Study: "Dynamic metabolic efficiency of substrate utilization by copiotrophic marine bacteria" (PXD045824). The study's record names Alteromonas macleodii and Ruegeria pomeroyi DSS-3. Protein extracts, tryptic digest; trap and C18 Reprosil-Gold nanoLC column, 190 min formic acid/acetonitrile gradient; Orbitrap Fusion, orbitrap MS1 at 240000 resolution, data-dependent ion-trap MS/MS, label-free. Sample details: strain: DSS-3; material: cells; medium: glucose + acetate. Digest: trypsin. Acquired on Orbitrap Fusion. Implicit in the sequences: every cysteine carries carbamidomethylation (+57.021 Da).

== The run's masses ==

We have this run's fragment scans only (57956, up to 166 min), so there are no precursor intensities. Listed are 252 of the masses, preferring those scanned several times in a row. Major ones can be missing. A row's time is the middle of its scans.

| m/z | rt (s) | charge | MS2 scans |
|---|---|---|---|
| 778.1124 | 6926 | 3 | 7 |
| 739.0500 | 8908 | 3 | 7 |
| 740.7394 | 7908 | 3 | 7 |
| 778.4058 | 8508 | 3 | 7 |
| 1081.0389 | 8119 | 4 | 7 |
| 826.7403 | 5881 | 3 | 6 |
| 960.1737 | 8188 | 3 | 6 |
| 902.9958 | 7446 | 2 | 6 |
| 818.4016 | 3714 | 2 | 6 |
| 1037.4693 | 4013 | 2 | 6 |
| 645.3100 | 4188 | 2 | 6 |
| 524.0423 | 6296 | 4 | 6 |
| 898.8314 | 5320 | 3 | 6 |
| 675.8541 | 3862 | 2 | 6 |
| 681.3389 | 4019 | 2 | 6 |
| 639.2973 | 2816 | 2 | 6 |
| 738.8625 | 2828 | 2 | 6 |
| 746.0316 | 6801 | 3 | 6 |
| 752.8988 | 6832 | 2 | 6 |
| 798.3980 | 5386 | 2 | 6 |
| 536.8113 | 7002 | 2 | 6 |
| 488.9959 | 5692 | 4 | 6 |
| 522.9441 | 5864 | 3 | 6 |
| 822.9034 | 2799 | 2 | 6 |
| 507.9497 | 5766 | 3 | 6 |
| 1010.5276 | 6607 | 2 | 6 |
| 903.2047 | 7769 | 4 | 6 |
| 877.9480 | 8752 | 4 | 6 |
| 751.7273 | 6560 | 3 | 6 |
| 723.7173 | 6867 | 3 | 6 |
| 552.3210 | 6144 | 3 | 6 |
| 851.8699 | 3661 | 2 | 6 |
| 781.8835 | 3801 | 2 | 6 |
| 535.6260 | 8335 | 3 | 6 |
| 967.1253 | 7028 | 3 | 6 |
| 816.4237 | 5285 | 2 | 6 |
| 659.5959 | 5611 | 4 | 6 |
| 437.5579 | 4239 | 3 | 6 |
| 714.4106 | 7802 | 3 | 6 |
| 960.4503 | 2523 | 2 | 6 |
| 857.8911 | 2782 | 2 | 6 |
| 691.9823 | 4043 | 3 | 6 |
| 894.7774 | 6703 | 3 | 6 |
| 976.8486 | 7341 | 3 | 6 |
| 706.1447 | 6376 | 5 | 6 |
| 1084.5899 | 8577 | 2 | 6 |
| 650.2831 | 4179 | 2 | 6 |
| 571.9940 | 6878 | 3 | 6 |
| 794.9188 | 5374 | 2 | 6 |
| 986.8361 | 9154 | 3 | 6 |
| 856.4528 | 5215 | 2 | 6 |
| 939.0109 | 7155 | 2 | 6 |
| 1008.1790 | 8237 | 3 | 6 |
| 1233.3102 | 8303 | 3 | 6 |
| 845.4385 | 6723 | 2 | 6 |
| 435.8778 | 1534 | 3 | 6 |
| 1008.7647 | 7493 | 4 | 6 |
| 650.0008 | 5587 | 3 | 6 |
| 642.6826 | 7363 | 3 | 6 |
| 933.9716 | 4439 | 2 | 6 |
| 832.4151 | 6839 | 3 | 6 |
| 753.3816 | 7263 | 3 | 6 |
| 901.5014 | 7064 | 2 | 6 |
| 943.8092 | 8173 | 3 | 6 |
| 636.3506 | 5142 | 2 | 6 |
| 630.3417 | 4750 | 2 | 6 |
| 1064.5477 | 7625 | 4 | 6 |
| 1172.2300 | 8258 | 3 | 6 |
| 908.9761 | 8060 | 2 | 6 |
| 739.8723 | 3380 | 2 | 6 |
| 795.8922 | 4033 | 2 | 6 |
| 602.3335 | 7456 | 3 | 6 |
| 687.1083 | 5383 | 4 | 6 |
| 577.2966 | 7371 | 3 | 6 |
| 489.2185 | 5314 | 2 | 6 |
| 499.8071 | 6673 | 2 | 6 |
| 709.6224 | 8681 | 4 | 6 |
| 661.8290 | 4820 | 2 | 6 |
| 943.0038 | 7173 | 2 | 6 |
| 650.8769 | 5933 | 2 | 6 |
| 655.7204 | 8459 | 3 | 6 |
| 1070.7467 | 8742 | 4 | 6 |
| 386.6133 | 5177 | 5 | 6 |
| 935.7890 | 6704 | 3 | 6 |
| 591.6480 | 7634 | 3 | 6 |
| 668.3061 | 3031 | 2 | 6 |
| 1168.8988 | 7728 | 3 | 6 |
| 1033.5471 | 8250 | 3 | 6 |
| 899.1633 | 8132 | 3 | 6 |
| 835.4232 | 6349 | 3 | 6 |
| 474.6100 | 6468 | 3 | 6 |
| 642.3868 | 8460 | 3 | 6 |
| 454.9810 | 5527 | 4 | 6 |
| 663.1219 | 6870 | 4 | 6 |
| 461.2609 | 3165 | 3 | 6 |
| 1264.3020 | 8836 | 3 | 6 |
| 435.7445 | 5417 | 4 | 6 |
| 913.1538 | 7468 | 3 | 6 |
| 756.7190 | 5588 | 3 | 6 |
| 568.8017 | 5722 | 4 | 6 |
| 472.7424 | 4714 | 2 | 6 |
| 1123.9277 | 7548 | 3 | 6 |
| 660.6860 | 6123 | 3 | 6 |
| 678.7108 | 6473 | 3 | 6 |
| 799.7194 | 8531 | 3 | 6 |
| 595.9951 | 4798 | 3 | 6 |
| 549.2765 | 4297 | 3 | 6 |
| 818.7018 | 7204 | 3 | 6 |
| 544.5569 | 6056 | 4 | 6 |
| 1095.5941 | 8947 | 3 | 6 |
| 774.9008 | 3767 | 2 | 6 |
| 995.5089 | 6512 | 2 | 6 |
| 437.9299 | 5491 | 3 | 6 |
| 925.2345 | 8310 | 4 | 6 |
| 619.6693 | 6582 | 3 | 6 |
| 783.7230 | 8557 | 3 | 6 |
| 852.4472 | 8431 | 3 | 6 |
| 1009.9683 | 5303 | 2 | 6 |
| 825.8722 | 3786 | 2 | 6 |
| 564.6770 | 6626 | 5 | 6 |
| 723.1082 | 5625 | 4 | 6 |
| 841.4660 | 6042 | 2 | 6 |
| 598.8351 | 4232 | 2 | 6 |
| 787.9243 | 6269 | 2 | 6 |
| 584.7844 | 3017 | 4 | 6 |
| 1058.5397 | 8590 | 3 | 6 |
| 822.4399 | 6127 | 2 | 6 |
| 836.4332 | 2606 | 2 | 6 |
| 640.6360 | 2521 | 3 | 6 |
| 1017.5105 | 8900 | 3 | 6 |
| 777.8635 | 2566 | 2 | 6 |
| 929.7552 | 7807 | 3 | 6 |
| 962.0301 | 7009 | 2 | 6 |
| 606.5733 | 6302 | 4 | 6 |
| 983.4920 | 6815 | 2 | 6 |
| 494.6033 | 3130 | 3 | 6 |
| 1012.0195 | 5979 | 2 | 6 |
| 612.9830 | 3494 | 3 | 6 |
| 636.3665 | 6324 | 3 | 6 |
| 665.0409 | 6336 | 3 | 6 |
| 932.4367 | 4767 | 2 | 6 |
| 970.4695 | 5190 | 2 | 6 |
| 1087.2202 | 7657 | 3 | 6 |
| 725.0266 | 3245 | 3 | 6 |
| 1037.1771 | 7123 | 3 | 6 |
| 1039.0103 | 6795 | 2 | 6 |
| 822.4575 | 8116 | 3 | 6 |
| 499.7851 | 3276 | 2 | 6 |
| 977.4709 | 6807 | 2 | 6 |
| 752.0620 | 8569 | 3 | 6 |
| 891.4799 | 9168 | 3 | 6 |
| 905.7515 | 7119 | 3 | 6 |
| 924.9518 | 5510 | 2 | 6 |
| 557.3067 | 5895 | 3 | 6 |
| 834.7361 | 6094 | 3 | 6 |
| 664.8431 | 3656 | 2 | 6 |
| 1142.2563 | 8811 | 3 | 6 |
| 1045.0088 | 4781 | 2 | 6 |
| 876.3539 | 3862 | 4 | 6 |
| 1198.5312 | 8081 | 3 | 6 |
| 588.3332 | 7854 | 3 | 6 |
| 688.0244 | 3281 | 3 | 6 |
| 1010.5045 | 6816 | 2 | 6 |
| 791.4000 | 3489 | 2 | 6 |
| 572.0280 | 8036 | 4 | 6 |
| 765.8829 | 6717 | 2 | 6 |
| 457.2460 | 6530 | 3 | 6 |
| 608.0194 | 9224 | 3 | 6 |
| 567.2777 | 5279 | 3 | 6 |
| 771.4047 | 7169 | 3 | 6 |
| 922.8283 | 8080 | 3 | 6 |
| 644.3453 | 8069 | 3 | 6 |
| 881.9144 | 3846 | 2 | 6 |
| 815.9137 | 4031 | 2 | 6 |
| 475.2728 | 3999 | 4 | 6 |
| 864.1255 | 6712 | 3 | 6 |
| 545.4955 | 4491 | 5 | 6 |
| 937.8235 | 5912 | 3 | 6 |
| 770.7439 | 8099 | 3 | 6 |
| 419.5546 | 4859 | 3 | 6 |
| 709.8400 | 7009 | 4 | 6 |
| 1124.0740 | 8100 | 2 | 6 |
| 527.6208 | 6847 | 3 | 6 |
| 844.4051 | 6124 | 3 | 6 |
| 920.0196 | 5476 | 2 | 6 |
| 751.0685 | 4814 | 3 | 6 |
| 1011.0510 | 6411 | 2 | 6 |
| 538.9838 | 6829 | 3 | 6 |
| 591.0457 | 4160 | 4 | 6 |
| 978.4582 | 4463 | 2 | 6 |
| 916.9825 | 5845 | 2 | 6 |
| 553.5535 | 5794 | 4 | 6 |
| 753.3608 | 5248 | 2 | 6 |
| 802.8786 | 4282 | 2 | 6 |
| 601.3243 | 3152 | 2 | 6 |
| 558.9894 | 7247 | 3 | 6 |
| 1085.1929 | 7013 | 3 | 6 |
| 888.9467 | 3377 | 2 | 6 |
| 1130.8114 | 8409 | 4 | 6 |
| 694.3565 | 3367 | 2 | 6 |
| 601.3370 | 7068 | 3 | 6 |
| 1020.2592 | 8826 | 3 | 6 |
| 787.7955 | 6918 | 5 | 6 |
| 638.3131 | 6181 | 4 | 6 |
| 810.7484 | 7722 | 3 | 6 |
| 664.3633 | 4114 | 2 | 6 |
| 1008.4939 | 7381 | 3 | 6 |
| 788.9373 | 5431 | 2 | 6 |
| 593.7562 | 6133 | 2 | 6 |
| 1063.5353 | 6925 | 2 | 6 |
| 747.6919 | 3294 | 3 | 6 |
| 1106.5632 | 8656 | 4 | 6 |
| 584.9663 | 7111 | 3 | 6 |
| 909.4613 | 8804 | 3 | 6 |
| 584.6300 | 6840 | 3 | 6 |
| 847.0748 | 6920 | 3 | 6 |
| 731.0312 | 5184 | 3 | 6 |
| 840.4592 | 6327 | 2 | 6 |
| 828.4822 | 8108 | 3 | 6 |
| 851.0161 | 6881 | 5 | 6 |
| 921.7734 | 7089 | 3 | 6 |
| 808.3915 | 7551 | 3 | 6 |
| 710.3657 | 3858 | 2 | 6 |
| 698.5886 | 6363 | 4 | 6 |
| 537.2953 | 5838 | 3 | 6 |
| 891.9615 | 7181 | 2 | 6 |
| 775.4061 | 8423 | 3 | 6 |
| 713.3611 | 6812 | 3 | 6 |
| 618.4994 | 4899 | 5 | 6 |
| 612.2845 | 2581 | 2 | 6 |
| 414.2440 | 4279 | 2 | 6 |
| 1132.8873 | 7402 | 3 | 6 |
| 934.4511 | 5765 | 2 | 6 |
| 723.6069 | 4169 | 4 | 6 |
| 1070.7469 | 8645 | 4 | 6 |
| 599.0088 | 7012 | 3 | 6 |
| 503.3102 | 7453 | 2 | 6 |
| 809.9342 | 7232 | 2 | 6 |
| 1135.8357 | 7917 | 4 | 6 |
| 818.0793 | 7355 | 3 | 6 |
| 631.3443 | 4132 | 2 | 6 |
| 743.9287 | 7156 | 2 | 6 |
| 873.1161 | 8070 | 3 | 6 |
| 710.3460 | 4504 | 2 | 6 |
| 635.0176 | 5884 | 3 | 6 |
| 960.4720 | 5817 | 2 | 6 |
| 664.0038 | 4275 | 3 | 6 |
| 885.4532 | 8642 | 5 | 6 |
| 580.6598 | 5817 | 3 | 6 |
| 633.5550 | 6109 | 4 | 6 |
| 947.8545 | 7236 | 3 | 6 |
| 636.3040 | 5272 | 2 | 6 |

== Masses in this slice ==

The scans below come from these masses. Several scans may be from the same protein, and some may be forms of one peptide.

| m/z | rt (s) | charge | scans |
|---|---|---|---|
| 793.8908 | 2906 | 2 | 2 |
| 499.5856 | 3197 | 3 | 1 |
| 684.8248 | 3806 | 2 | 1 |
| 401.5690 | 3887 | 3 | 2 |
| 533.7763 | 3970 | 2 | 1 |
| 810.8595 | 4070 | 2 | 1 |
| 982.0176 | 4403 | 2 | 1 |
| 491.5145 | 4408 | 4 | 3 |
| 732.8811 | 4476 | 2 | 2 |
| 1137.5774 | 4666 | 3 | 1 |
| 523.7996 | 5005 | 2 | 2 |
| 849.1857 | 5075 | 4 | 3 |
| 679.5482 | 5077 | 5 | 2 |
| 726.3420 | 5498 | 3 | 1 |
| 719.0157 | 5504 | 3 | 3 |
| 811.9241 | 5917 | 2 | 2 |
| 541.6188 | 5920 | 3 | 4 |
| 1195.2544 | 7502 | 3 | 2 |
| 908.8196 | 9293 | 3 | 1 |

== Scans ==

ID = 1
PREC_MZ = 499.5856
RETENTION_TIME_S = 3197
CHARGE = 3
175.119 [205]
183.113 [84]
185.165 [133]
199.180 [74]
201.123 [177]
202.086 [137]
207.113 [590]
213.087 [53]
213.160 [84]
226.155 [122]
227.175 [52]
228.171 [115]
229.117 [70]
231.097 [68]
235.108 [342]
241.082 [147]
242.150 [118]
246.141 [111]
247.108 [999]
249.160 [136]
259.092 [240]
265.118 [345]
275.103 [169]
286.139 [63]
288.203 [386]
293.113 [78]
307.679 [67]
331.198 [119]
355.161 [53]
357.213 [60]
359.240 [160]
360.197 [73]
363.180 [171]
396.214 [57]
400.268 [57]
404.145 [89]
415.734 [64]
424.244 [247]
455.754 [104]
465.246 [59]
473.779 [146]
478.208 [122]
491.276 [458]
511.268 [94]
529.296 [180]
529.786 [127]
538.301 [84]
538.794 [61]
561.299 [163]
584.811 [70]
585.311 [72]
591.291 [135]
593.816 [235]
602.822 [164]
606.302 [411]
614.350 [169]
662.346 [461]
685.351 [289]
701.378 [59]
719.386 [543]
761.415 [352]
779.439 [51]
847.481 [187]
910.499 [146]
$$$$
Top candidate: EYEEVKLDGMRK
Confidence in the match: confident
Protein: Acetyltransferase component of pyruvate dehydrogenase complex (pdhC, Q5LR87)
Labelled peaks:
  246.14 y4^2+
  265.12 a2
  275.10 b2-H2O
  286.14 internal LDG
  293.11 b2
  357.21 internal EVK
  360.20 y6^2+
  404.15 b3-H2O
  415.73 y7-NH3^2+
  424.24 y7^2+
  473.78 y8^2+
  491.28 y4
  529.30 y9-H2O^2+
  529.79 y9-NH3^2+
  538.30 y9^2+
  593.82 y10-H2O^2+
  602.82 y10^2+
  606.30 y5
  701.38 y6-H2O
  719.39 y6
  847.48 y7
Another precursor seems to contribute: AYVTSDALR, 2+, precursor 498.26. Ions: y1 175.12, b2 235.11, y2 288.20, y3 359.24, y5 561.30, y6 662.35, y7 761.42

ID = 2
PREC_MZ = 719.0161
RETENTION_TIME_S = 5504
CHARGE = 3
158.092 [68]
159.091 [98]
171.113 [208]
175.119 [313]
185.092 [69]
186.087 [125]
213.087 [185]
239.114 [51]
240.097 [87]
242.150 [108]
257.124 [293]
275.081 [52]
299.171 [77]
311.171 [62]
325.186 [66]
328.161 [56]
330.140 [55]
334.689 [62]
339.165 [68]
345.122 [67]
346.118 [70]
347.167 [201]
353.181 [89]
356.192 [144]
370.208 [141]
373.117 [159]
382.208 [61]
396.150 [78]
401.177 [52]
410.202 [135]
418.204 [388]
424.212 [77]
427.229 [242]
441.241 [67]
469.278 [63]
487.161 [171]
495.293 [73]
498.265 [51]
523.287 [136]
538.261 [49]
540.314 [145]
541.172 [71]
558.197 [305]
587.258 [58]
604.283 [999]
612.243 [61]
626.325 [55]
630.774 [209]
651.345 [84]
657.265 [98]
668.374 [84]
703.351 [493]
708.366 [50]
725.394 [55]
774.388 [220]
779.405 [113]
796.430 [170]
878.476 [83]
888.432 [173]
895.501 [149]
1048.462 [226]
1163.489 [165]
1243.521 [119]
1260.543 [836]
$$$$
Top candidate: AVANALQQVPDCNAVWAGDR
Confidence in the match: confident
Protein: Acetyltransferase component of pyruvate dehydrogenase complex (pdhC, Q5LR87)
Labelled peaks:
  158.09 y1-NH3
  159.09 immonium W
  171.11 b2
  175.12 y1
  185.09 internal PD-CO
  186.09 internal AN
  213.09 internal PD
  242.15 b3
  257.12 internal QQ
  275.08 internal CN
  299.17 internal NAL
  325.19 internal QVP
  330.14 y3-NH3
  339.17 b4-NH3
  346.12 internal CNA
  347.17 y3
  356.19 b4
  370.21 internal LQQ
  373.12 internal PDC
  401.18 y4-NH3
  410.20 b5-NH3
  418.20 y4
  427.23 b5
  469.28 internal LQQV
  487.16 internal PDCN
  523.29 b6-NH3
  540.31 b6
  558.20 internal PDCNA
  587.26 y5-NH3
  604.28 y5
  630.77 y11^2+
  651.35 b7-NH3
  657.27 internal PDCNAV
  668.37 b7
  703.35 y6
  774.39 y7
  779.41 b8-NH3
  796.43 b8
  878.48 b9-NH3
  888.43 y8
  895.50 b9
  1048.46 y9
  1163.49 y10
  1243.52 y11-NH3
  1260.54 y11

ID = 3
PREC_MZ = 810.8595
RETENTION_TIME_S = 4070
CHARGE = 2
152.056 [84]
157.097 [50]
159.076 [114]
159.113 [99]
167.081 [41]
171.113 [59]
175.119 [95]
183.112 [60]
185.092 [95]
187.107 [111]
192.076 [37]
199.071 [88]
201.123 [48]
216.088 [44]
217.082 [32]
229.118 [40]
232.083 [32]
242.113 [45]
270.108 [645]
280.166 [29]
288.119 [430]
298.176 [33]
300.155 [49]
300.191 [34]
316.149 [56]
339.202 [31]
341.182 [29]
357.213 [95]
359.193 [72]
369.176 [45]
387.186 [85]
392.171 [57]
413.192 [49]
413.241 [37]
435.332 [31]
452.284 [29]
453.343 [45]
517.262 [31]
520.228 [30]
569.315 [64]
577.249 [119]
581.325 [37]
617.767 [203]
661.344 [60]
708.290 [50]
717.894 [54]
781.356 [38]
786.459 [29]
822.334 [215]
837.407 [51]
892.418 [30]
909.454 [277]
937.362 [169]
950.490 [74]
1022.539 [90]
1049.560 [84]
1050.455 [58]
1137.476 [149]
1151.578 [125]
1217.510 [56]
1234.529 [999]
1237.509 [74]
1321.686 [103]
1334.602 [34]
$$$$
Top candidate: ASEVPSIDNMGQGCR
Confidence in the match: confident
Protein: DNA binding protein, putative (SPO0141, Q5LWU4)
Labelled peaks:
  157.10 internal PS-CO
  159.08 b2
  167.08 internal PS-H2O
  175.12 y1
  183.11 internal SI-H2O
  185.09 internal PS
  199.07 internal SE-H2O
  201.12 internal SI
  217.08 internal SE
  229.12 internal EV
  270.11 b3-H2O
  280.17 internal PSI-H2O
  288.12 b3
  298.18 internal PSI
  316.15 internal SEV
  359.19 a4
  369.18 b4-H2O
  387.19 b4
  392.17 y3
  520.23 y4
  577.25 y5
  617.77 y11^2+
  708.29 y6
  822.33 y7
  937.36 y8
  1137.48 y10
  1217.51 y11-NH3
  1234.53 y11

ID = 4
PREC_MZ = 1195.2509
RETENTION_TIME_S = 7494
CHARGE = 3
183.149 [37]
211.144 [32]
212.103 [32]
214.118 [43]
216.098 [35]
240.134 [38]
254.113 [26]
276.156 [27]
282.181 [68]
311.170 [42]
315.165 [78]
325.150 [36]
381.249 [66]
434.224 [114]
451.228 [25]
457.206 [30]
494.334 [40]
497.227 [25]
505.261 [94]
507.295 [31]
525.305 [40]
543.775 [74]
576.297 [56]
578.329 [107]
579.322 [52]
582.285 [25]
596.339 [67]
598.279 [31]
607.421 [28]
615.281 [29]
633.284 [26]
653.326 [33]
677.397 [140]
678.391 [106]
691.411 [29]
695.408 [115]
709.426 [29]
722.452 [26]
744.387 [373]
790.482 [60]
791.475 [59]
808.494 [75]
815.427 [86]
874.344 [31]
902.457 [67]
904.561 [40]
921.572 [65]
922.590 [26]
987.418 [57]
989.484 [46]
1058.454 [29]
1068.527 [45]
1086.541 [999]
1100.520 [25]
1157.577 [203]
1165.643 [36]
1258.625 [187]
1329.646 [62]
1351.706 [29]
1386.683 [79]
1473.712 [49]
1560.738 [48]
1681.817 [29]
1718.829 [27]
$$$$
Top candidate: VNTPIAVLLDEGESAGDIASASSGATAPSSAPAAASAEK
Confidence in the match: probable
Protein: Acetyltransferase component of pyruvate dehydrogenase complex (pdhC, Q5LR87)
Labelled peaks:
  183.15 internal PI-CO
  211.14 internal PI
  214.12 b2
  216.10 internal NT
  240.13 internal APA
  276.16 y2
  282.18 internal PIA
  311.17 internal APAA
  315.17 b3
  381.25 internal PIAV
  434.22 y4
  494.33 internal PIAVL
  505.26 y5
  507.30 b5-H2O
  525.31 b5
  543.78 y12^2+
  576.30 y6
  578.33 b6-H2O
  596.34 b6
  677.40 b7-H2O
  695.41 b7
  744.39 y8
  790.48 b8-H2O
  808.49 b8
  815.43 y9
  902.46 y10
  921.57 b9
  989.48 y11
  1068.53 y12-H2O
  1086.54 y12
  1157.58 y13
  1165.64 b11
  1258.63 y14
  1351.71 b13
  1386.68 y16
  1473.71 y17
  1560.74 y18
  1681.82 b17
  1718.83 y20

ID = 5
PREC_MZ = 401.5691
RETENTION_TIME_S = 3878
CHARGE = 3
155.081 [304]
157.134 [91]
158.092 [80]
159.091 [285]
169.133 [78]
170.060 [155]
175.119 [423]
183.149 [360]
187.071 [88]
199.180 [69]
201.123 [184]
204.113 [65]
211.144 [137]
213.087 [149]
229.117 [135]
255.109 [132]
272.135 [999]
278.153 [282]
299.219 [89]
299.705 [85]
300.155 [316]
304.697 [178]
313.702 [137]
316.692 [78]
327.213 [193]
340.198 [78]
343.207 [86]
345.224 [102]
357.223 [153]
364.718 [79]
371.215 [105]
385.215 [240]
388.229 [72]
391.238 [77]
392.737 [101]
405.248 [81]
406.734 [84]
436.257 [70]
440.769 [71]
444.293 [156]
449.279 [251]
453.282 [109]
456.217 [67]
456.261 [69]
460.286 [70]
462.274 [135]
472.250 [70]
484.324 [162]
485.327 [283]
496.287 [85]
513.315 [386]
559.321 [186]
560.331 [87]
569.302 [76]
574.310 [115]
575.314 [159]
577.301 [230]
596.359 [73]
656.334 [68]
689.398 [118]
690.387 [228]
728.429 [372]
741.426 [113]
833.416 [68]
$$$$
Top candidate: RDIKLDALMK
Confidence in the match: confident
Protein: Acetyltransferase component of pyruvate dehydrogenase complex (pdhC, Q5LR87)
Labelled peaks:
  255.11 b2-NH3
  272.14 b2
  278.15 y2
  300.16 internal LDA
  304.70 b5-H2O^2+
  313.70 b5^2+
  357.22 a3
  371.22 b6^2+
  385.22 b3
  391.24 y3
  406.73 b7^2+
  462.27 y4
  496.29 b4-NH3
  513.32 b4
  577.30 y5
  690.39 y6
  741.43 b6

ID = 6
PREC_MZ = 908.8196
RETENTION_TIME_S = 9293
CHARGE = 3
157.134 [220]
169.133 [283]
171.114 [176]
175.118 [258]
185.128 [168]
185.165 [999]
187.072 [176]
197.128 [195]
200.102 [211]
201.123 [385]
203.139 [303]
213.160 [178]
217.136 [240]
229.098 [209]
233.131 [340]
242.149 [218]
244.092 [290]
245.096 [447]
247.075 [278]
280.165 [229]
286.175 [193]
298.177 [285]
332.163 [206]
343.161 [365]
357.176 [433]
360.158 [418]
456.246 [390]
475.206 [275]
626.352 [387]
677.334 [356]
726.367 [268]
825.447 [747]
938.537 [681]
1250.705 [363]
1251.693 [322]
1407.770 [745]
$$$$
Top candidate: VIDGALGAQLLQAIVDNLENPMVM(+15.99)LA
Confidence in the match: possible
Next best: VIDGALGAQLLQAIVDNLENPM(+15.99)VMLA, possible
Protein: Acetyltransferase component of pyruvate dehydrogenase complex (pdhC, Q5LR87)
Labelled peaks for the first candidate:
  185.13 y2-H2O
  185.17 a2
  203.14 y2
  213.16 b2
  242.15 internal GAL
  244.09 internal DGA
  286.18 y3-CH4SO
  332.16 y3-H2O
  343.16 internal DNL
  357.18 internal NLE
  456.25 b5
  475.21 internal PMVM(+15.99)
  626.35 b7
  677.33 y6
  825.45 b9
  938.54 b10
  1250.71 b13

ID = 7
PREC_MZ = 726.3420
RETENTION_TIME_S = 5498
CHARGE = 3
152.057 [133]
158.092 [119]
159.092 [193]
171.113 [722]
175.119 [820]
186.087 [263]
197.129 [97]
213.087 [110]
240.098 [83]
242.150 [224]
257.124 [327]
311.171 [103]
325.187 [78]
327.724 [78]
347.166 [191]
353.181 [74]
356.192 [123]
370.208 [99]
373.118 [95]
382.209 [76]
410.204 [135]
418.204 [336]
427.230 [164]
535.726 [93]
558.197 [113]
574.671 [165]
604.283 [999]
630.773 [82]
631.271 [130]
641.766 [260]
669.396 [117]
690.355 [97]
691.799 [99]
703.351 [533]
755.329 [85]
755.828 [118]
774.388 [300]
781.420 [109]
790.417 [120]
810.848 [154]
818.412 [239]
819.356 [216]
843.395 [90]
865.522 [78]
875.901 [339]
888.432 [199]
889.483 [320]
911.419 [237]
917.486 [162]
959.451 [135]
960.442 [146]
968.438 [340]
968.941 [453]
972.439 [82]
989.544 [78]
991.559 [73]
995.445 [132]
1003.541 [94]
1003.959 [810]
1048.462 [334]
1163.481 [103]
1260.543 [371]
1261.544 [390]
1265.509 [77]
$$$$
Top candidate: no peptide assigned

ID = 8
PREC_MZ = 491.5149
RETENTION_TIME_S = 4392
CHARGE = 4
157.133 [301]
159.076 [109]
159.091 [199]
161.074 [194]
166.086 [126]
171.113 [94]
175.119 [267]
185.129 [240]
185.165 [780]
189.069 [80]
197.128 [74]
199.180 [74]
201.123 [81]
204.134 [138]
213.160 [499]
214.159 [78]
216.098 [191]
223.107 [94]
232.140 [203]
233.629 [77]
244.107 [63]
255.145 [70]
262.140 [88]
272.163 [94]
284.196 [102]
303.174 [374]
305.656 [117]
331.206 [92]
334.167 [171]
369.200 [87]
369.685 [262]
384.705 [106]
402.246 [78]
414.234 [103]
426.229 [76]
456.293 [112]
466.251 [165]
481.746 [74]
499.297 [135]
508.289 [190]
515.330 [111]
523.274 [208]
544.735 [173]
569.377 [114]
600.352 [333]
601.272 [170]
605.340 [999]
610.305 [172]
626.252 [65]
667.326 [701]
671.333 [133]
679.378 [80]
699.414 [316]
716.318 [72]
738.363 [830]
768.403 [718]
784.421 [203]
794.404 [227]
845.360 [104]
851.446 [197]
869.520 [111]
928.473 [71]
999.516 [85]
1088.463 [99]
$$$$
Top candidate: IAADKGLDLSQIAGSGPHGR
Confidence in the match: confident
Protein: Acetyltransferase component of pyruvate dehydrogenase complex (pdhC, Q5LR87)
Labelled peaks:
  157.13 a2
  175.12 y1
  185.13 b2
  216.10 internal AGS
  232.14 y2
  233.63 y4^2+
  262.14 y5^2+
  305.66 y6^2+
  334.17 y7^2+
  369.20 y3
  369.69 y8^2+
  414.23 internal DKGL
  426.23 y9^2+
  466.25 y4
  481.75 y10-NH3^2+
  523.27 y5
  610.31 y6
  667.33 y7
  738.36 y8
  784.42 b8
  851.45 y9

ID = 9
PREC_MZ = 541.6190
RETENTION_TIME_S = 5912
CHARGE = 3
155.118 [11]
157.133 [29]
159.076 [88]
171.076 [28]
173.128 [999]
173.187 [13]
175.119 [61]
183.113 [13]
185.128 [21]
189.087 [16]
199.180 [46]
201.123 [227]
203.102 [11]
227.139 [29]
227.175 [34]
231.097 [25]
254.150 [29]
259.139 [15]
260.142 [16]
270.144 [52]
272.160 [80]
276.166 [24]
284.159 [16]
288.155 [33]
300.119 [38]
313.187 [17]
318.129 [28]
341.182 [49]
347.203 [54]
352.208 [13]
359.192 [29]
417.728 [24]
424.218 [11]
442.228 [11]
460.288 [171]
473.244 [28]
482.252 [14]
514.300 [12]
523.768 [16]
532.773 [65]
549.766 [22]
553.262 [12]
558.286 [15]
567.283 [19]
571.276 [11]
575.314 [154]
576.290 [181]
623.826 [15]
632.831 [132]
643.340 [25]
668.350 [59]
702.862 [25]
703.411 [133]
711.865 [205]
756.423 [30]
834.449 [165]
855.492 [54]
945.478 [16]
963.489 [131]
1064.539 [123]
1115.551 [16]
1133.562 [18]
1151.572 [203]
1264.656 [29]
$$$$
Top candidate: SLSALSTEMKDLATR
Confidence in the match: confident
Protein: Acetyltransferase component of pyruvate dehydrogenase complex (pdhC, Q5LR87)
Labelled peaks:
  157.13 internal AL-CO
  159.08 internal SA
  171.08 internal ST-H2O
  173.13 a2
  175.12 y1
  183.11 b2-H2O
  185.13 internal AL
  189.09 internal ST
  201.12 b2
  203.10 internal TE-CO
  231.10 internal TE
  254.15 internal LSA-H2O
  259.14 y2-NH3
  260.14 internal MK
  270.14 b3-H2O
  272.16 internal LSA
  276.17 y2
  288.16 b3
  300.12 internal STE-H2O
  318.13 internal STE
  341.18 b4-H2O
  347.20 y3
  352.21 y6^2+
  359.19 b4
  417.73 y7^2+
  460.29 y4
  473.24 y8-H2O^2+
  482.25 y8^2+
  523.77 y9-H2O^2+
  532.77 y9^2+
  558.29 y5-NH3
  567.28 y10-H2O^2+
  575.31 y5
  576.29 y10^2+
  623.83 y11-H2O^2+
  632.83 y11^2+
  668.35 y12^2+
  702.86 y13-H2O^2+
  703.41 y6
  711.87 y13^2+
  834.45 y7
  945.48 y8-H2O
  963.49 y8
  1064.54 y9
  1133.56 y10-H2O
  1151.57 y10
  1264.66 y11

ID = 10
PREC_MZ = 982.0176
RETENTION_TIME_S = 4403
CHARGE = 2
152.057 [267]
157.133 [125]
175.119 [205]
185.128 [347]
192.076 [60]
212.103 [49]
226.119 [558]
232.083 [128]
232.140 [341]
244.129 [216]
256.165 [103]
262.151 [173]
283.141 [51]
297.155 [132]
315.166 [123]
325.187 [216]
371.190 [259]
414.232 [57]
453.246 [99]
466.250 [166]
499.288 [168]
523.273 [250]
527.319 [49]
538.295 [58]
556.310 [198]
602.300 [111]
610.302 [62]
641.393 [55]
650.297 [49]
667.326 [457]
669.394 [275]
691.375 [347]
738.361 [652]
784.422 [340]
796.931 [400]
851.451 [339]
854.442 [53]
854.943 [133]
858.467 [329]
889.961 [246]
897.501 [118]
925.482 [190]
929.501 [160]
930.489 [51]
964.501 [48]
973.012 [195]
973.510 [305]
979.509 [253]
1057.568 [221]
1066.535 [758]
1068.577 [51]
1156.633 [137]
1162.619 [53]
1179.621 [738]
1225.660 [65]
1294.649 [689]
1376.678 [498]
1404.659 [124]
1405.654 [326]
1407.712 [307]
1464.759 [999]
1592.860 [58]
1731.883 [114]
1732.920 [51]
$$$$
The same neutral mass as scan 8, in a different charge state and at about the same time. Shared peaks include scan 8's y1, y2, y4, y5, y6, y7, y8 and y9.
Top candidate: IAADKGLDLSQIAGSGPHGR
Confidence in the match: confident
Protein: Acetyltransferase component of pyruvate dehydrogenase complex (pdhC, Q5LR87)
Labelled peaks:
  157.13 a2
  175.12 y1
  185.13 b2
  232.14 y2
  244.13 internal DK
  256.17 b3
  315.17 internal ADK
  371.19 b4
  414.23 internal DKGL
  466.25 y4
  499.29 b5
  523.27 y5
  538.30 b6-H2O
  556.31 b6
  610.30 y6
  641.39 a7
  650.30 y7-NH3
  667.33 y7
  669.39 b7
  738.36 y8
  784.42 b8
  796.93 y16^2+
  851.45 y9
  854.44 y17^2+
  889.96 y18^2+
  897.50 b9
  925.48 y19^2+
  973.01 precursor-H2O^2+
  973.51 precursor-NH3^2+
  979.51 y10
  1066.54 y11
  1179.62 y12
  1225.66 b12
  1294.65 y13
  1407.71 y14
  1464.76 y15
  1592.86 y16
  1731.88 b18

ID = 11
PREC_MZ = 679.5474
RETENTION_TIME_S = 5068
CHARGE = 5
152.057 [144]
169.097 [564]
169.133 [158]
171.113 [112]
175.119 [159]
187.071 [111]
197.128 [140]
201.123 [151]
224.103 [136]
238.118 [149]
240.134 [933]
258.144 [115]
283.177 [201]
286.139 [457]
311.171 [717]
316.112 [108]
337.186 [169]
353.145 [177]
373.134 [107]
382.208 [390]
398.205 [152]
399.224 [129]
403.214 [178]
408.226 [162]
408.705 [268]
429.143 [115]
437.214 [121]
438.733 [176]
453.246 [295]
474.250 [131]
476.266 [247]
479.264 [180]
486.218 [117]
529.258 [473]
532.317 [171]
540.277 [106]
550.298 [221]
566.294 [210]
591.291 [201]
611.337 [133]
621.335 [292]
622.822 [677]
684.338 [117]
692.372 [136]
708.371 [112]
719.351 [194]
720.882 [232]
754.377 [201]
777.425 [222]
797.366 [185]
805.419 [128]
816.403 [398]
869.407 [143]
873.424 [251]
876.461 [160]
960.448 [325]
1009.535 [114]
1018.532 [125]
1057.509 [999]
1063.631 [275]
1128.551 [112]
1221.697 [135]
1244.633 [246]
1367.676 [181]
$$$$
Top candidate: ADVIGATAPAAAPASAAPAPAAAAAPAAAPSGPGADMVAR
Confidence in the match: probable
Protein: Acetyltransferase component of pyruvate dehydrogenase complex (pdhC, Q5LR87)
Labelled peaks:
  175.12 y1
  187.07 b2
  240.13 internal APA
  258.14 a3
  286.14 b3
  311.17 internal APAA
  337.19 internal APAP
  382.21 internal PAAAA
  398.21 internal PASAA
  399.22 b4
  408.23 internal PAAAP
  408.71 y8^2+
  437.21 y9^2+
  453.25 internal PAAAAA
  476.27 y4
  479.26 internal PAAAPA
  529.26 y11^2+
  591.29 y5
  684.34 y15^2+
  719.35 y7
  816.40 y8
  873.42 y9
  960.45 y10
  1009.54 b12
  1057.51 y11
  1128.55 y12
  1367.68 y15

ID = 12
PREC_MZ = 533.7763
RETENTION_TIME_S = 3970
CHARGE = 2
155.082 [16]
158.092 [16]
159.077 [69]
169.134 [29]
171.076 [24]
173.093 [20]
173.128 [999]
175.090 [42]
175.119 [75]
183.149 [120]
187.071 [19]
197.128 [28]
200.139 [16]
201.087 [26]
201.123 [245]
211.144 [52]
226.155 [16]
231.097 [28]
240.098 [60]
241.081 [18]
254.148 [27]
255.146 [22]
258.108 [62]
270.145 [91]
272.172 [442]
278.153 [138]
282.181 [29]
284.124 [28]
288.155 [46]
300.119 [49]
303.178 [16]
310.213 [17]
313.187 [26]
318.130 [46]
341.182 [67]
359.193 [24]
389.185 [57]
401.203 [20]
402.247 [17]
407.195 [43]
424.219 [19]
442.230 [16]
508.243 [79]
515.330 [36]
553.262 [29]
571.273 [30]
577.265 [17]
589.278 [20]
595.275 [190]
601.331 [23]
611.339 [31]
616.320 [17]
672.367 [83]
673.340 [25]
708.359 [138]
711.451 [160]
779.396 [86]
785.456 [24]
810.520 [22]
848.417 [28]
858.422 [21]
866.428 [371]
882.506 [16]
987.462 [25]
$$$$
Compared with scan 9, this peptide measures about 556.30 Da lighter. The peaks in common include that scan's b2, b3 and b4. Shifted by that mass: scan 9's y7 to 278.15 (y2 here), y8 to 407.20 (y3 here), y9 to 508.24 (y4 here), y10 to 595.28 (y5 here), y11 to 708.36 (y6 here).
Top candidate: SLSALSTEMK
Confidence in the match: confident
Protein: Acetyltransferase component of pyruvate dehydrogenase complex (pdhC, Q5LR87)
Labelled peaks:
  159.08 internal SA
  173.13 a2
  201.12 b2
  231.10 internal TE
  270.15 b3-H2O
  278.15 y2
  288.16 b3
  300.12 internal STE-H2O
  318.13 internal STE
  341.18 b4-H2O
  359.19 b4
  389.19 y3-H2O
  407.20 y3
  508.24 y4
  577.27 y5-H2O
  595.28 y5
  708.36 y6
  779.40 y7
  848.42 y8-H2O
  866.43 y8
Another precursor seems to contribute: AMGDAETDVKKEANGPSWAR, 4+, precursor 534.01. Ions: y1 175.12, y5 616.32, y6 673.34, y8 858.42, y9 987.46

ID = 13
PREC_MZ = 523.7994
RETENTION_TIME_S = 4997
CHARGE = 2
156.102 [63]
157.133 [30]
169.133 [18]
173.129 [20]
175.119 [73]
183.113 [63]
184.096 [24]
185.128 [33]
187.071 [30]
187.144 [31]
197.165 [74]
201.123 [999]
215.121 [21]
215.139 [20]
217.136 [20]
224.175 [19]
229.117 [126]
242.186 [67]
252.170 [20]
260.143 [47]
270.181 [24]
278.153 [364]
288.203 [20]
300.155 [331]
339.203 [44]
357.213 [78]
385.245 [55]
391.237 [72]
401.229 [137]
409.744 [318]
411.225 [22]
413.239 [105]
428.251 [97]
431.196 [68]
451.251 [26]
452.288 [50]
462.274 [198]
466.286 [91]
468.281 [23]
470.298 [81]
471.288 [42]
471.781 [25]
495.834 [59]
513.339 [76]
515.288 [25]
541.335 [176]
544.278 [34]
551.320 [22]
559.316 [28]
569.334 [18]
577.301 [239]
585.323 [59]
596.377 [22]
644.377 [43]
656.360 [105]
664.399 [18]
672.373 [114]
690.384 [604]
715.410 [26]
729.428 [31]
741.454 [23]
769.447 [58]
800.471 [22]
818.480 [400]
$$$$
Compared with scan 5, this peptide measures about 156.10 Da lighter. Recurring here: that scan's y2, y3, y4, y5 and y6. Moved by the same mass: scan 5's b3 to 229.12 (b2 here), b4 to 357.21 (b3 here), b6 to 585.32 (b5 here).
Top candidate: DIKLDALMK
Confidence in the match: confident
Protein: Acetyltransferase component of pyruvate dehydrogenase complex (pdhC, Q5LR87)
Labelled peaks:
  157.13 internal AL-CO
  185.13 internal AL
  187.07 internal DA
  201.12 a2
  229.12 b2
  242.19 internal IK
  260.14 y2-H2O
  278.15 y2
  300.16 internal LDA
  339.20 b3-H2O
  357.21 b3
  391.24 y3
  401.23 y7-NH3^2+
  409.74 y7^2+
  413.24 internal LDAL
  428.25 internal KLDA
  431.20 internal DALM
  452.29 b4-H2O
  462.27 y4
  466.29 y8^2+
  470.30 b4
  515.29 precursor-NH3^2+
  577.30 y5
  585.32 b5
  656.36 b6
  672.37 y6-H2O
  690.38 y6
  741.45 a7
  769.45 b7
  800.47 y7-H2O
  818.48 y7

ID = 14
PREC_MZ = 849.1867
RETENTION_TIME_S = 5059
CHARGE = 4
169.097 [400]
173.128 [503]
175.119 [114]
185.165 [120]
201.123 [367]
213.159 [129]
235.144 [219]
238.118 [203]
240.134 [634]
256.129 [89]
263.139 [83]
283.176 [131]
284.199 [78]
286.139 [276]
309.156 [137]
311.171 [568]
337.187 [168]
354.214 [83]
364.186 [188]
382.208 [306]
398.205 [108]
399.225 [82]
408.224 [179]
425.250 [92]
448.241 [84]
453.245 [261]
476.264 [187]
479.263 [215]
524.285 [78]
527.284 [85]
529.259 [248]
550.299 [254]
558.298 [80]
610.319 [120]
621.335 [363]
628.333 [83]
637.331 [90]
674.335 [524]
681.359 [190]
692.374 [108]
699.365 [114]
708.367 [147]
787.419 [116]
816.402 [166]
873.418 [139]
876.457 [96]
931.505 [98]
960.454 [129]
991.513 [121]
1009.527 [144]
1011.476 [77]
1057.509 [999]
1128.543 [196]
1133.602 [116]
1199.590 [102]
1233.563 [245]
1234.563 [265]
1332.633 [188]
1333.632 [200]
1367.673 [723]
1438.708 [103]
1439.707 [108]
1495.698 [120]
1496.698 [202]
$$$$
Same neutral mass as scan 11, in a different charge state and at about the same time. Recurring here: that scan's y4, y8, y9, y10, y11, y11^2+, y12 and y15.
Top candidate: ADVIGATAPAAAPASAAPAPAAAAAPAAAPSGPGADMVAR
Confidence in the match: probable
Protein: Acetyltransferase component of pyruvate dehydrogenase complex (pdhC, Q5LR87)
Labelled peaks:
  175.12 y1
  238.12 internal PAS-H2O
  240.13 internal APA
  256.13 internal PAS
  286.14 b3
  311.17 internal APAA
  337.19 internal APAP
  382.21 internal PAAAA
  398.21 internal PASAA
  399.23 b4
  408.22 internal PAAAP
  453.25 internal PAAAAA
  476.26 y4
  479.26 internal PAAAPA
  527.28 b6
  529.26 y11^2+
  610.32 b7-H2O
  628.33 b7
  681.36 b8-H2O
  699.37 b8
  816.40 y8
  873.42 y9
  960.45 y10
  991.51 b12-H2O
  1009.53 b12
  1057.51 y11
  1128.54 y12
  1199.59 y13
  1367.67 y15
  1438.71 y16
  1439.71 y16 isotope

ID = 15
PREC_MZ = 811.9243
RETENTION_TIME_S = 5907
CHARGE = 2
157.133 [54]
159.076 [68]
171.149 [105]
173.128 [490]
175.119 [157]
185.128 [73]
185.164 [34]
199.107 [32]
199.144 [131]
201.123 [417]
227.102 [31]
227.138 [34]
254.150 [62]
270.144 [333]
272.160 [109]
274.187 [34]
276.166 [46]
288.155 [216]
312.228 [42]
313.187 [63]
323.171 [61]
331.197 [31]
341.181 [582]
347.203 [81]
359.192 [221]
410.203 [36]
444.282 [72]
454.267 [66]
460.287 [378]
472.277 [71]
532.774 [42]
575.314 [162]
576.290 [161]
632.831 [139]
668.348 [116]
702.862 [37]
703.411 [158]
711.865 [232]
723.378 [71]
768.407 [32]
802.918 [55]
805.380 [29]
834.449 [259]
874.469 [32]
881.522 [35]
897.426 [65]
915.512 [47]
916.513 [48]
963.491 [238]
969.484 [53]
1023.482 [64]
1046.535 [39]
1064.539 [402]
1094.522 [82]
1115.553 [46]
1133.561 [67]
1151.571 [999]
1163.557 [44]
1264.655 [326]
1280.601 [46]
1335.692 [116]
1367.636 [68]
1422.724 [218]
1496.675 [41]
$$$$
Same neutral mass as scan 9, at another charge and at about the same time. Recurring here: scan 9's y9, y9^2+, y10, y10^2+, y11, y11^2+, y12^2+ and y13^2+.
Top candidate: SLSALSTEMKDLATR
Confidence in the match: confident
Protein: Acetyltransferase component of pyruvate dehydrogenase complex (pdhC, Q5LR87)
Labelled peaks:
  157.13 internal AL-CO
  159.08 internal SA
  173.13 a2
  175.12 y1
  185.13 internal AL
  201.12 b2
  254.15 internal LSA-H2O
  270.14 b3-H2O
  272.16 internal LSA
  276.17 y2
  288.16 b3
  331.20 a4
  341.18 b4-H2O
  347.20 y3
  359.19 b4
  444.28 a5
  454.27 b5-H2O
  460.29 y4
  472.28 b5
  532.77 y9^2+
  575.31 y5
  576.29 y10^2+
  632.83 y11^2+
  668.35 y12^2+
  702.86 y13-H2O^2+
  703.41 y6
  711.87 y13^2+
  768.41 y14^2+
  802.92 precursor-H2O^2+
  834.45 y7
  963.49 y8
  1046.54 y9-H2O
  1064.54 y9
  1133.56 y10-H2O
  1151.57 y10
  1163.56 b11
  1264.66 y11
  1335.69 y12
  1422.72 y13

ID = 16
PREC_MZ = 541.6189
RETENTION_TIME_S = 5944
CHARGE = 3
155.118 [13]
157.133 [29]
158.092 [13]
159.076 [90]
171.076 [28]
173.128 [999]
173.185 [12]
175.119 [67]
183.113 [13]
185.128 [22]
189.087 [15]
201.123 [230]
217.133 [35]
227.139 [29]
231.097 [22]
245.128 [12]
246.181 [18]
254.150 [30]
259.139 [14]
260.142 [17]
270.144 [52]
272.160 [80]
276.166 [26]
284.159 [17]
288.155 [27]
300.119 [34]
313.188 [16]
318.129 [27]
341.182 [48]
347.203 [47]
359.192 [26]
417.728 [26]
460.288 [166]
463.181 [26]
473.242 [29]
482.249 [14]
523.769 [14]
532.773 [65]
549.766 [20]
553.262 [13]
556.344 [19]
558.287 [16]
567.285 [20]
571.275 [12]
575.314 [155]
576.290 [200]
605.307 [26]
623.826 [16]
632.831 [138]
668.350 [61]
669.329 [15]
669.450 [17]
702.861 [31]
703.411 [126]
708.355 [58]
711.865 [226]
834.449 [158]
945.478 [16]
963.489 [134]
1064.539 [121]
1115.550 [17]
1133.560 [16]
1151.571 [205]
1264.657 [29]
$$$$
The same precursor as scan 9. The peaks in common include scan 9's y9, y9^2+, y10, y10^2+, y11, y11^2+, y12^2+ and y13^2+.
Top candidate: SLSALSTEMKDLATR
Confidence in the match: confident
Protein: Acetyltransferase component of pyruvate dehydrogenase complex (pdhC, Q5LR87)
Labelled peaks:
  157.13 internal AL-CO
  158.09 y1-NH3
  159.08 internal SA
  171.08 internal ST-H2O
  173.13 a2
  175.12 y1
  183.11 b2-H2O
  185.13 internal AL
  189.09 internal ST
  201.12 b2
  231.10 internal TE
  254.15 internal LSA-H2O
  259.14 y2-NH3
  260.14 internal MK
  270.14 b3-H2O
  272.16 internal LSA
  276.17 y2
  288.16 b3
  300.12 internal STE-H2O
  318.13 internal STE
  341.18 b4-H2O
  347.20 y3
  359.19 b4
  417.73 y7^2+
  460.29 y4
  473.24 y8-H2O^2+
  482.25 y8^2+
  523.77 y9-H2O^2+
  532.77 y9^2+
  558.29 y5-NH3
  567.29 y10-H2O^2+
  575.31 y5
  576.29 y10^2+
  623.83 y11-H2O^2+
  632.83 y11^2+
  668.35 y12^2+
  702.86 y13-H2O^2+
  703.41 y6
  711.87 y13^2+
  834.45 y7
  945.48 y8-H2O
  963.49 y8
  1064.54 y9
  1133.56 y10-H2O
  1151.57 y10
  1264.66 y11

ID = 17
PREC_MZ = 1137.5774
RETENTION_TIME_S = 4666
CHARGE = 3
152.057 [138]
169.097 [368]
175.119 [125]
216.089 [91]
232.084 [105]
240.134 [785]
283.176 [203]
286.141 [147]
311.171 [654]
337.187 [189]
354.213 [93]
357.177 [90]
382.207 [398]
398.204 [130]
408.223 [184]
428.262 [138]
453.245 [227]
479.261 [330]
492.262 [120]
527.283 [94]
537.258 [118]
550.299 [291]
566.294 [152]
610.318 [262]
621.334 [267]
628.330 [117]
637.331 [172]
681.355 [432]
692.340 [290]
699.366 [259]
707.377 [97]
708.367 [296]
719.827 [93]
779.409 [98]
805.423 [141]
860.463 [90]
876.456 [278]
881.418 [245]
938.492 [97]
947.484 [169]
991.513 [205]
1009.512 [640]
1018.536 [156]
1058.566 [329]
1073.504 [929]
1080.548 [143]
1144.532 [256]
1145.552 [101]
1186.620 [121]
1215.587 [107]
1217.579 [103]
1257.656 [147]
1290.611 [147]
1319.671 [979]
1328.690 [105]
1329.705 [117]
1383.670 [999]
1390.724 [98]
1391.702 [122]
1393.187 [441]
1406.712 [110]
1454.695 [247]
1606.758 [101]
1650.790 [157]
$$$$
Top candidate: ADVIGATAPAAAPASAAPAPAAAAAPAAAPSGPGADM(+15.99)VAR with an M+1 precursor
Confidence in the match: probable
Protein: Acetyltransferase component of pyruvate dehydrogenase complex (pdhC, Q5LR87)
Labelled peaks:
  175.12 y1
  240.13 internal APA
  286.14 b3
  311.17 internal APAA
  337.19 internal APAP
  382.21 internal PAAAA
  398.20 internal PASAA
  408.22 internal PAAAP
  428.26 y4-CH4SO
  453.25 internal PAAAAA
  479.26 internal PAAAPA
  492.26 y4
  527.28 b6
  537.26 y11^2+
  610.32 b7-H2O
  628.33 b7
  681.36 b8-H2O
  692.34 y15^2+
  699.37 b8
  938.49 b11
  991.51 b12-H2O
  1009.51 b12
  1073.50 y11
  1080.55 y12-CH4SO
  1144.53 y12
  1215.59 y13
  1319.67 y15-CH4SO
  1383.67 y15
  1391.70 y33^2+
  1406.71 b17
  1454.70 y16
  1650.79 y19-NH3

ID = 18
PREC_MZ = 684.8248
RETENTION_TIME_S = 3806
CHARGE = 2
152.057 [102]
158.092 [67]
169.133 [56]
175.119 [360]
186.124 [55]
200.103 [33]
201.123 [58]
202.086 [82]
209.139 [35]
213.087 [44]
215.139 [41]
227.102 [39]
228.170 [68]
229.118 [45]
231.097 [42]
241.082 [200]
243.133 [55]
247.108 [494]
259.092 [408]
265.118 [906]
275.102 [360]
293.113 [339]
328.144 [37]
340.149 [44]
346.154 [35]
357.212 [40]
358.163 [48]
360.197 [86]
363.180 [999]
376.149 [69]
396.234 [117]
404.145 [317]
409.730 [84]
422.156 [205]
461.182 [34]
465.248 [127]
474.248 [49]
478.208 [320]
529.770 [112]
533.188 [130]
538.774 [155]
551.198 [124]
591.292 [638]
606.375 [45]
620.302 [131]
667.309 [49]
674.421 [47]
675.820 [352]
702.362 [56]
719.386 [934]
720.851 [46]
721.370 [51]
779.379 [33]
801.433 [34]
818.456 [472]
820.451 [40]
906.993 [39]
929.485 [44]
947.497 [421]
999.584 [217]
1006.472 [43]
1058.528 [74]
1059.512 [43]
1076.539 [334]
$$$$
Against scan 1, this peptide measures about 128.10 Da lighter. Recurring here: that scan's b2. Shifted by that mass, divided by the ion's charge: scan 1's y4 to 363.18 (y3 here), y5 to 478.21 (y4 here), y6 to 591.29 (y5 here), y7 to 719.39 (y6 here), y7^2+ to 360.20 (y6^2+ here).
Top candidate: EYEEVKLDGMR
Confidence in the match: confident
Protein: Acetyltransferase component of pyruvate dehydrogenase complex (pdhC, Q5LR87)
Labelled peaks:
  158.09 y1-NH3
  175.12 y1
  201.12 internal EV-CO
  228.17 internal VK
  229.12 internal EV
  231.10 internal EE-CO
  241.08 internal EE-H2O
  259.09 internal EE
  265.12 a2
  275.10 b2-H2O
  293.11 b2
  340.15 internal EEV-H2O
  346.15 y3-NH3
  357.21 internal EVK
  358.16 internal EEV
  360.20 y6^2+
  363.18 y3
  404.15 b3-H2O
  409.73 y7^2+
  422.16 b3
  461.18 y4-NH3
  465.25 y8-H2O^2+
  474.25 y8^2+
  478.21 y4
  529.77 y9-H2O^2+
  533.19 b4-H2O
  538.77 y9^2+
  551.20 b4
  591.29 y5
  620.30 y10^2+
  675.82 precursor-H2O^2+
  702.36 y6-NH3
  719.39 y6
  801.43 y7-NH3
  818.46 y7
  929.49 y8-H2O
  947.50 y8
  1006.47 b8
  1058.53 y9-H2O
  1059.51 y9-NH3
  1076.54 y9

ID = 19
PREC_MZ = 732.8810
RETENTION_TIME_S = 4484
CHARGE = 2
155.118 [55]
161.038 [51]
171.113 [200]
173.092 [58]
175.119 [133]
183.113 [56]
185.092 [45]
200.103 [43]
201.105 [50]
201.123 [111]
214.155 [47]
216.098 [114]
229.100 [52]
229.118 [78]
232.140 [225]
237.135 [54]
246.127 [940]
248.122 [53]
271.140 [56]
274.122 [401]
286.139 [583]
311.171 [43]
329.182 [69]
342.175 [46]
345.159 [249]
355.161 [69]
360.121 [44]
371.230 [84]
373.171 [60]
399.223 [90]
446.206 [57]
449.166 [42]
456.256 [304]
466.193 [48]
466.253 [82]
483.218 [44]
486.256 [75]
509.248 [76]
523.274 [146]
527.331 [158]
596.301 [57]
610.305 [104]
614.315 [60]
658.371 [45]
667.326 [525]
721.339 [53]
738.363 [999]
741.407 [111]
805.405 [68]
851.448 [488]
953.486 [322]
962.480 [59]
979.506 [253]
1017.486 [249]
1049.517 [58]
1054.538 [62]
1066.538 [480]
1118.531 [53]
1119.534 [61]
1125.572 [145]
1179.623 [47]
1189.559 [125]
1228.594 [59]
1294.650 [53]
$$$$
Relative to scan 10, the neutral mass is about 498.27 Da lighter. Recurring here: scan 10's y6, y7, y8, y9, y10, y11, y12 and y13. Moved by the same mass: scan 10's b9 to 399.22 (b4 here).
Top candidate: GLDLSQIAGSGPHGR
Confidence in the match: confident
Protein: Acetyltransferase component of pyruvate dehydrogenase complex (pdhC, Q5LR87)
Labelled peaks:
  171.11 b2
  175.12 y1
  183.11 internal LS-H2O
  201.12 internal LS
  216.10 internal SQ
  229.12 internal LD
  232.14 y2
  286.14 b3
  311.17 internal LSQ-H2O
  329.18 internal LSQ
  371.23 a4
  399.22 b4
  466.25 y4
  486.26 b5
  523.27 y5
  596.30 b6-H2O
  610.31 y6
  614.32 b6
  667.33 y7
  721.34 y8-NH3
  738.36 y8
  851.45 y9
  962.48 y10-NH3
  979.51 y10
  1049.52 y11-NH3
  1066.54 y11
  1179.62 y12
  1294.65 y13
Another precursor seems to contribute: CIATPDM(+15.99)MPVVGR, 2+, precursor 731.85. Ions: b2 274.12, b3 345.16, b4 446.21, y5 527.33, y6 658.37, y7 805.41, y9 1017.49, y10 1118.53

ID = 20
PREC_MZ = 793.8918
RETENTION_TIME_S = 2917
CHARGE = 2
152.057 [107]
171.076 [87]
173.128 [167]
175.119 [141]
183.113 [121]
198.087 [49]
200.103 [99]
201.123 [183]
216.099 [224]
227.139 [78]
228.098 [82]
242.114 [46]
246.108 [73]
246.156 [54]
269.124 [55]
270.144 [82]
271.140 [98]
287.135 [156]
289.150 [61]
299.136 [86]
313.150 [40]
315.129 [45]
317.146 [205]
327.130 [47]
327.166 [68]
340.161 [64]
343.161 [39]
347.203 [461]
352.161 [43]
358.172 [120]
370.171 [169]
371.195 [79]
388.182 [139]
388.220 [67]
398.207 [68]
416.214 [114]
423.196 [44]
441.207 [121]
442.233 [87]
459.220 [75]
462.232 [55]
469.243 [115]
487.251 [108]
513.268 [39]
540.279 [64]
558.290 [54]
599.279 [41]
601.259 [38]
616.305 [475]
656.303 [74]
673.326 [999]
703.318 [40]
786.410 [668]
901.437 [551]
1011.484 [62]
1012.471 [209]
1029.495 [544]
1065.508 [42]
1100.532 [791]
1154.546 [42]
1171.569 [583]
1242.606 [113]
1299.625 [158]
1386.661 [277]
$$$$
Top candidate: VTSGAAAQDLGPGDTAR
Confidence in the match: confident
Protein: DNA binding protein, putative (SPO0141, Q5LWU4)
Labelled peaks:
  173.13 a2
  175.12 y1
  183.11 b2-H2O
  198.09 internal SGA-H2O
  200.10 internal AQ
  201.12 b2
  216.10 internal SGA
  228.10 internal TSG-H2O
  246.11 internal TSG
  246.16 y2
  270.14 b3-H2O
  271.14 internal AAQ
  287.14 internal SGAA
  315.13 internal AQD
  317.15 internal TSGA
  327.13 internal GPGD
  327.17 b4-H2O
  347.20 y3
  388.22 a5
  398.21 b5-H2O
  416.21 b5
  462.23 y4
  469.24 b6-H2O
  487.25 b6
  540.28 b7-H2O
  558.29 b7
  599.28 y6-NH3
  616.31 y6
  656.30 y7-NH3
  673.33 y7
  786.41 y8
  901.44 y9
  1011.48 y10-H2O
  1012.47 y10-NH3
  1029.50 y10
  1100.53 y11
  1154.55 y12-NH3
  1171.57 y12
  1242.61 y13
  1299.63 y14
  1386.66 y15

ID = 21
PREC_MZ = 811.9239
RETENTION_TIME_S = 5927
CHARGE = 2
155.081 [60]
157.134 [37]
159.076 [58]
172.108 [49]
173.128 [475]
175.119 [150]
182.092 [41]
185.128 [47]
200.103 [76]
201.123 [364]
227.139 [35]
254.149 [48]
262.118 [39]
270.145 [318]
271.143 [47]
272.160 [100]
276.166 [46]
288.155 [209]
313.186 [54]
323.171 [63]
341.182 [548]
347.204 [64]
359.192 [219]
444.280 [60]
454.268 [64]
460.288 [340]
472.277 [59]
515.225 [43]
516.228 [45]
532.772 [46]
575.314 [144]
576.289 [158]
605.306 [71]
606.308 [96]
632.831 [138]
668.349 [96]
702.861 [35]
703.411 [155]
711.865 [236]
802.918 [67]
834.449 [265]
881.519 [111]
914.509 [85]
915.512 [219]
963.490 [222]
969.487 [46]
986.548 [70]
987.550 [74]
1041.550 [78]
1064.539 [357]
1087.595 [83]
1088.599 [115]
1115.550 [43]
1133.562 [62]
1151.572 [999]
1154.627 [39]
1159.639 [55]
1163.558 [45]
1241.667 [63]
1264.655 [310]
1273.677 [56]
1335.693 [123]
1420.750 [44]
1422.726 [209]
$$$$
The same precursor as scan 15 and at about the same time. The peaks in common include that scan's y10, y10^2+, y11, y11^2+, y12, y12^2+, y13 and y13^2+.
Top candidate: SLSALSTEMKDLATR
Confidence in the match: confident
Protein: Acetyltransferase component of pyruvate dehydrogenase complex (pdhC, Q5LR87)
Labelled peaks:
  157.13 internal AL-CO
  159.08 internal SA
  173.13 a2
  175.12 y1
  185.13 internal AL
  201.12 b2
  254.15 internal LSA-H2O
  270.15 b3-H2O
  272.16 internal LSA
  276.17 y2
  288.16 b3
  341.18 b4-H2O
  347.20 y3
  359.19 b4
  444.28 a5
  454.27 b5-H2O
  460.29 y4
  472.28 b5
  532.77 y9^2+
  575.31 y5
  576.29 y10^2+
  632.83 y11^2+
  668.35 y12^2+
  702.86 y13-H2O^2+
  703.41 y6
  711.87 y13^2+
  802.92 precursor-H2O^2+
  834.45 y7
  963.49 y8
  1064.54 y9
  1133.56 y10-H2O
  1151.57 y10
  1163.56 b11
  1264.66 y11
  1335.69 y12
  1422.73 y13

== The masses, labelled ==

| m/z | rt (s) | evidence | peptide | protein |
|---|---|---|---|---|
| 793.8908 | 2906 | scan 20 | VTSGAAAQDLGPGDTAR | DNA binding protein, putative (Q5LWU4) |
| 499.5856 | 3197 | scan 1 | EYEEVKLDGMRK | pdhC |
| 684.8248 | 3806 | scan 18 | EYEEVKLDGMR | pdhC |
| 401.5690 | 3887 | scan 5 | RDIKLDALMK | pdhC |
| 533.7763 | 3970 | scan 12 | SLSALSTEMK | pdhC |
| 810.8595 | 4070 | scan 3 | ASEVPSIDNMGQGCR | DNA binding protein, putative (Q5LWU4) |
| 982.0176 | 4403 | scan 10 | IAADKGLDLSQIAGSGPHGR | pdhC |
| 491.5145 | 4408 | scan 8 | IAADKGLDLSQIAGSGPHGR | pdhC |
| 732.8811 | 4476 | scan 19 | GLDLSQIAGSGPHGR | pdhC |
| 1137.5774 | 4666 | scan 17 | ADVIGATAPAAAPASAAPAPAAAAAPAAAPSGPGADM(+15.99)VAR with an M+1 precursor | pdhC |
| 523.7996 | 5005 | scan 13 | DIKLDALMK | pdhC |
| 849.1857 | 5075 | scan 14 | ADVIGATAPAAAPASAAPAPAAAAAPAAAPSGPGADMVAR | pdhC |
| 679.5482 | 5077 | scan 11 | ADVIGATAPAAAPASAAPAPAAAAAPAAAPSGPGADMVAR | pdhC |
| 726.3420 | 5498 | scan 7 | unassigned | - |
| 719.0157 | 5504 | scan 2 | AVANALQQVPDCNAVWAGDR | pdhC |
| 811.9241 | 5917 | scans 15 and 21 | SLSALSTEMKDLATR | pdhC |
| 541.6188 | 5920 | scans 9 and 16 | SLSALSTEMKDLATR | pdhC |
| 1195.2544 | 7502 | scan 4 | VNTPIAVLLDEGESAGDIASASSGATAPSSAPAAASAEK | pdhC |
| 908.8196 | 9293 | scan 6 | VIDGALGAQLLQAIVDNLENPMVM(+15.99)LA (site uncertain) | pdhC |

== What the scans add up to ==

- Scans 1, 2, 4, 5, 6, 8, 9, 10, 11, 12, 13, 14, 15, 16, 17, 18, 19 and 21: 12 peptides of Acetyltransferase component of pyruvate dehydrogenase complex (pdhC, Q5LR87). These scans cover residues 70-108, 141-160, 164-203, 209-220, 240-249, 274-293, 324-338 and 412-437 of its 437 residues.
- Scans 3 and 20: 2 peptides of DNA binding protein, putative (SPO0141, Q5LWU4). These scans cover residues 85-99 and 147-163 of its 189 residues.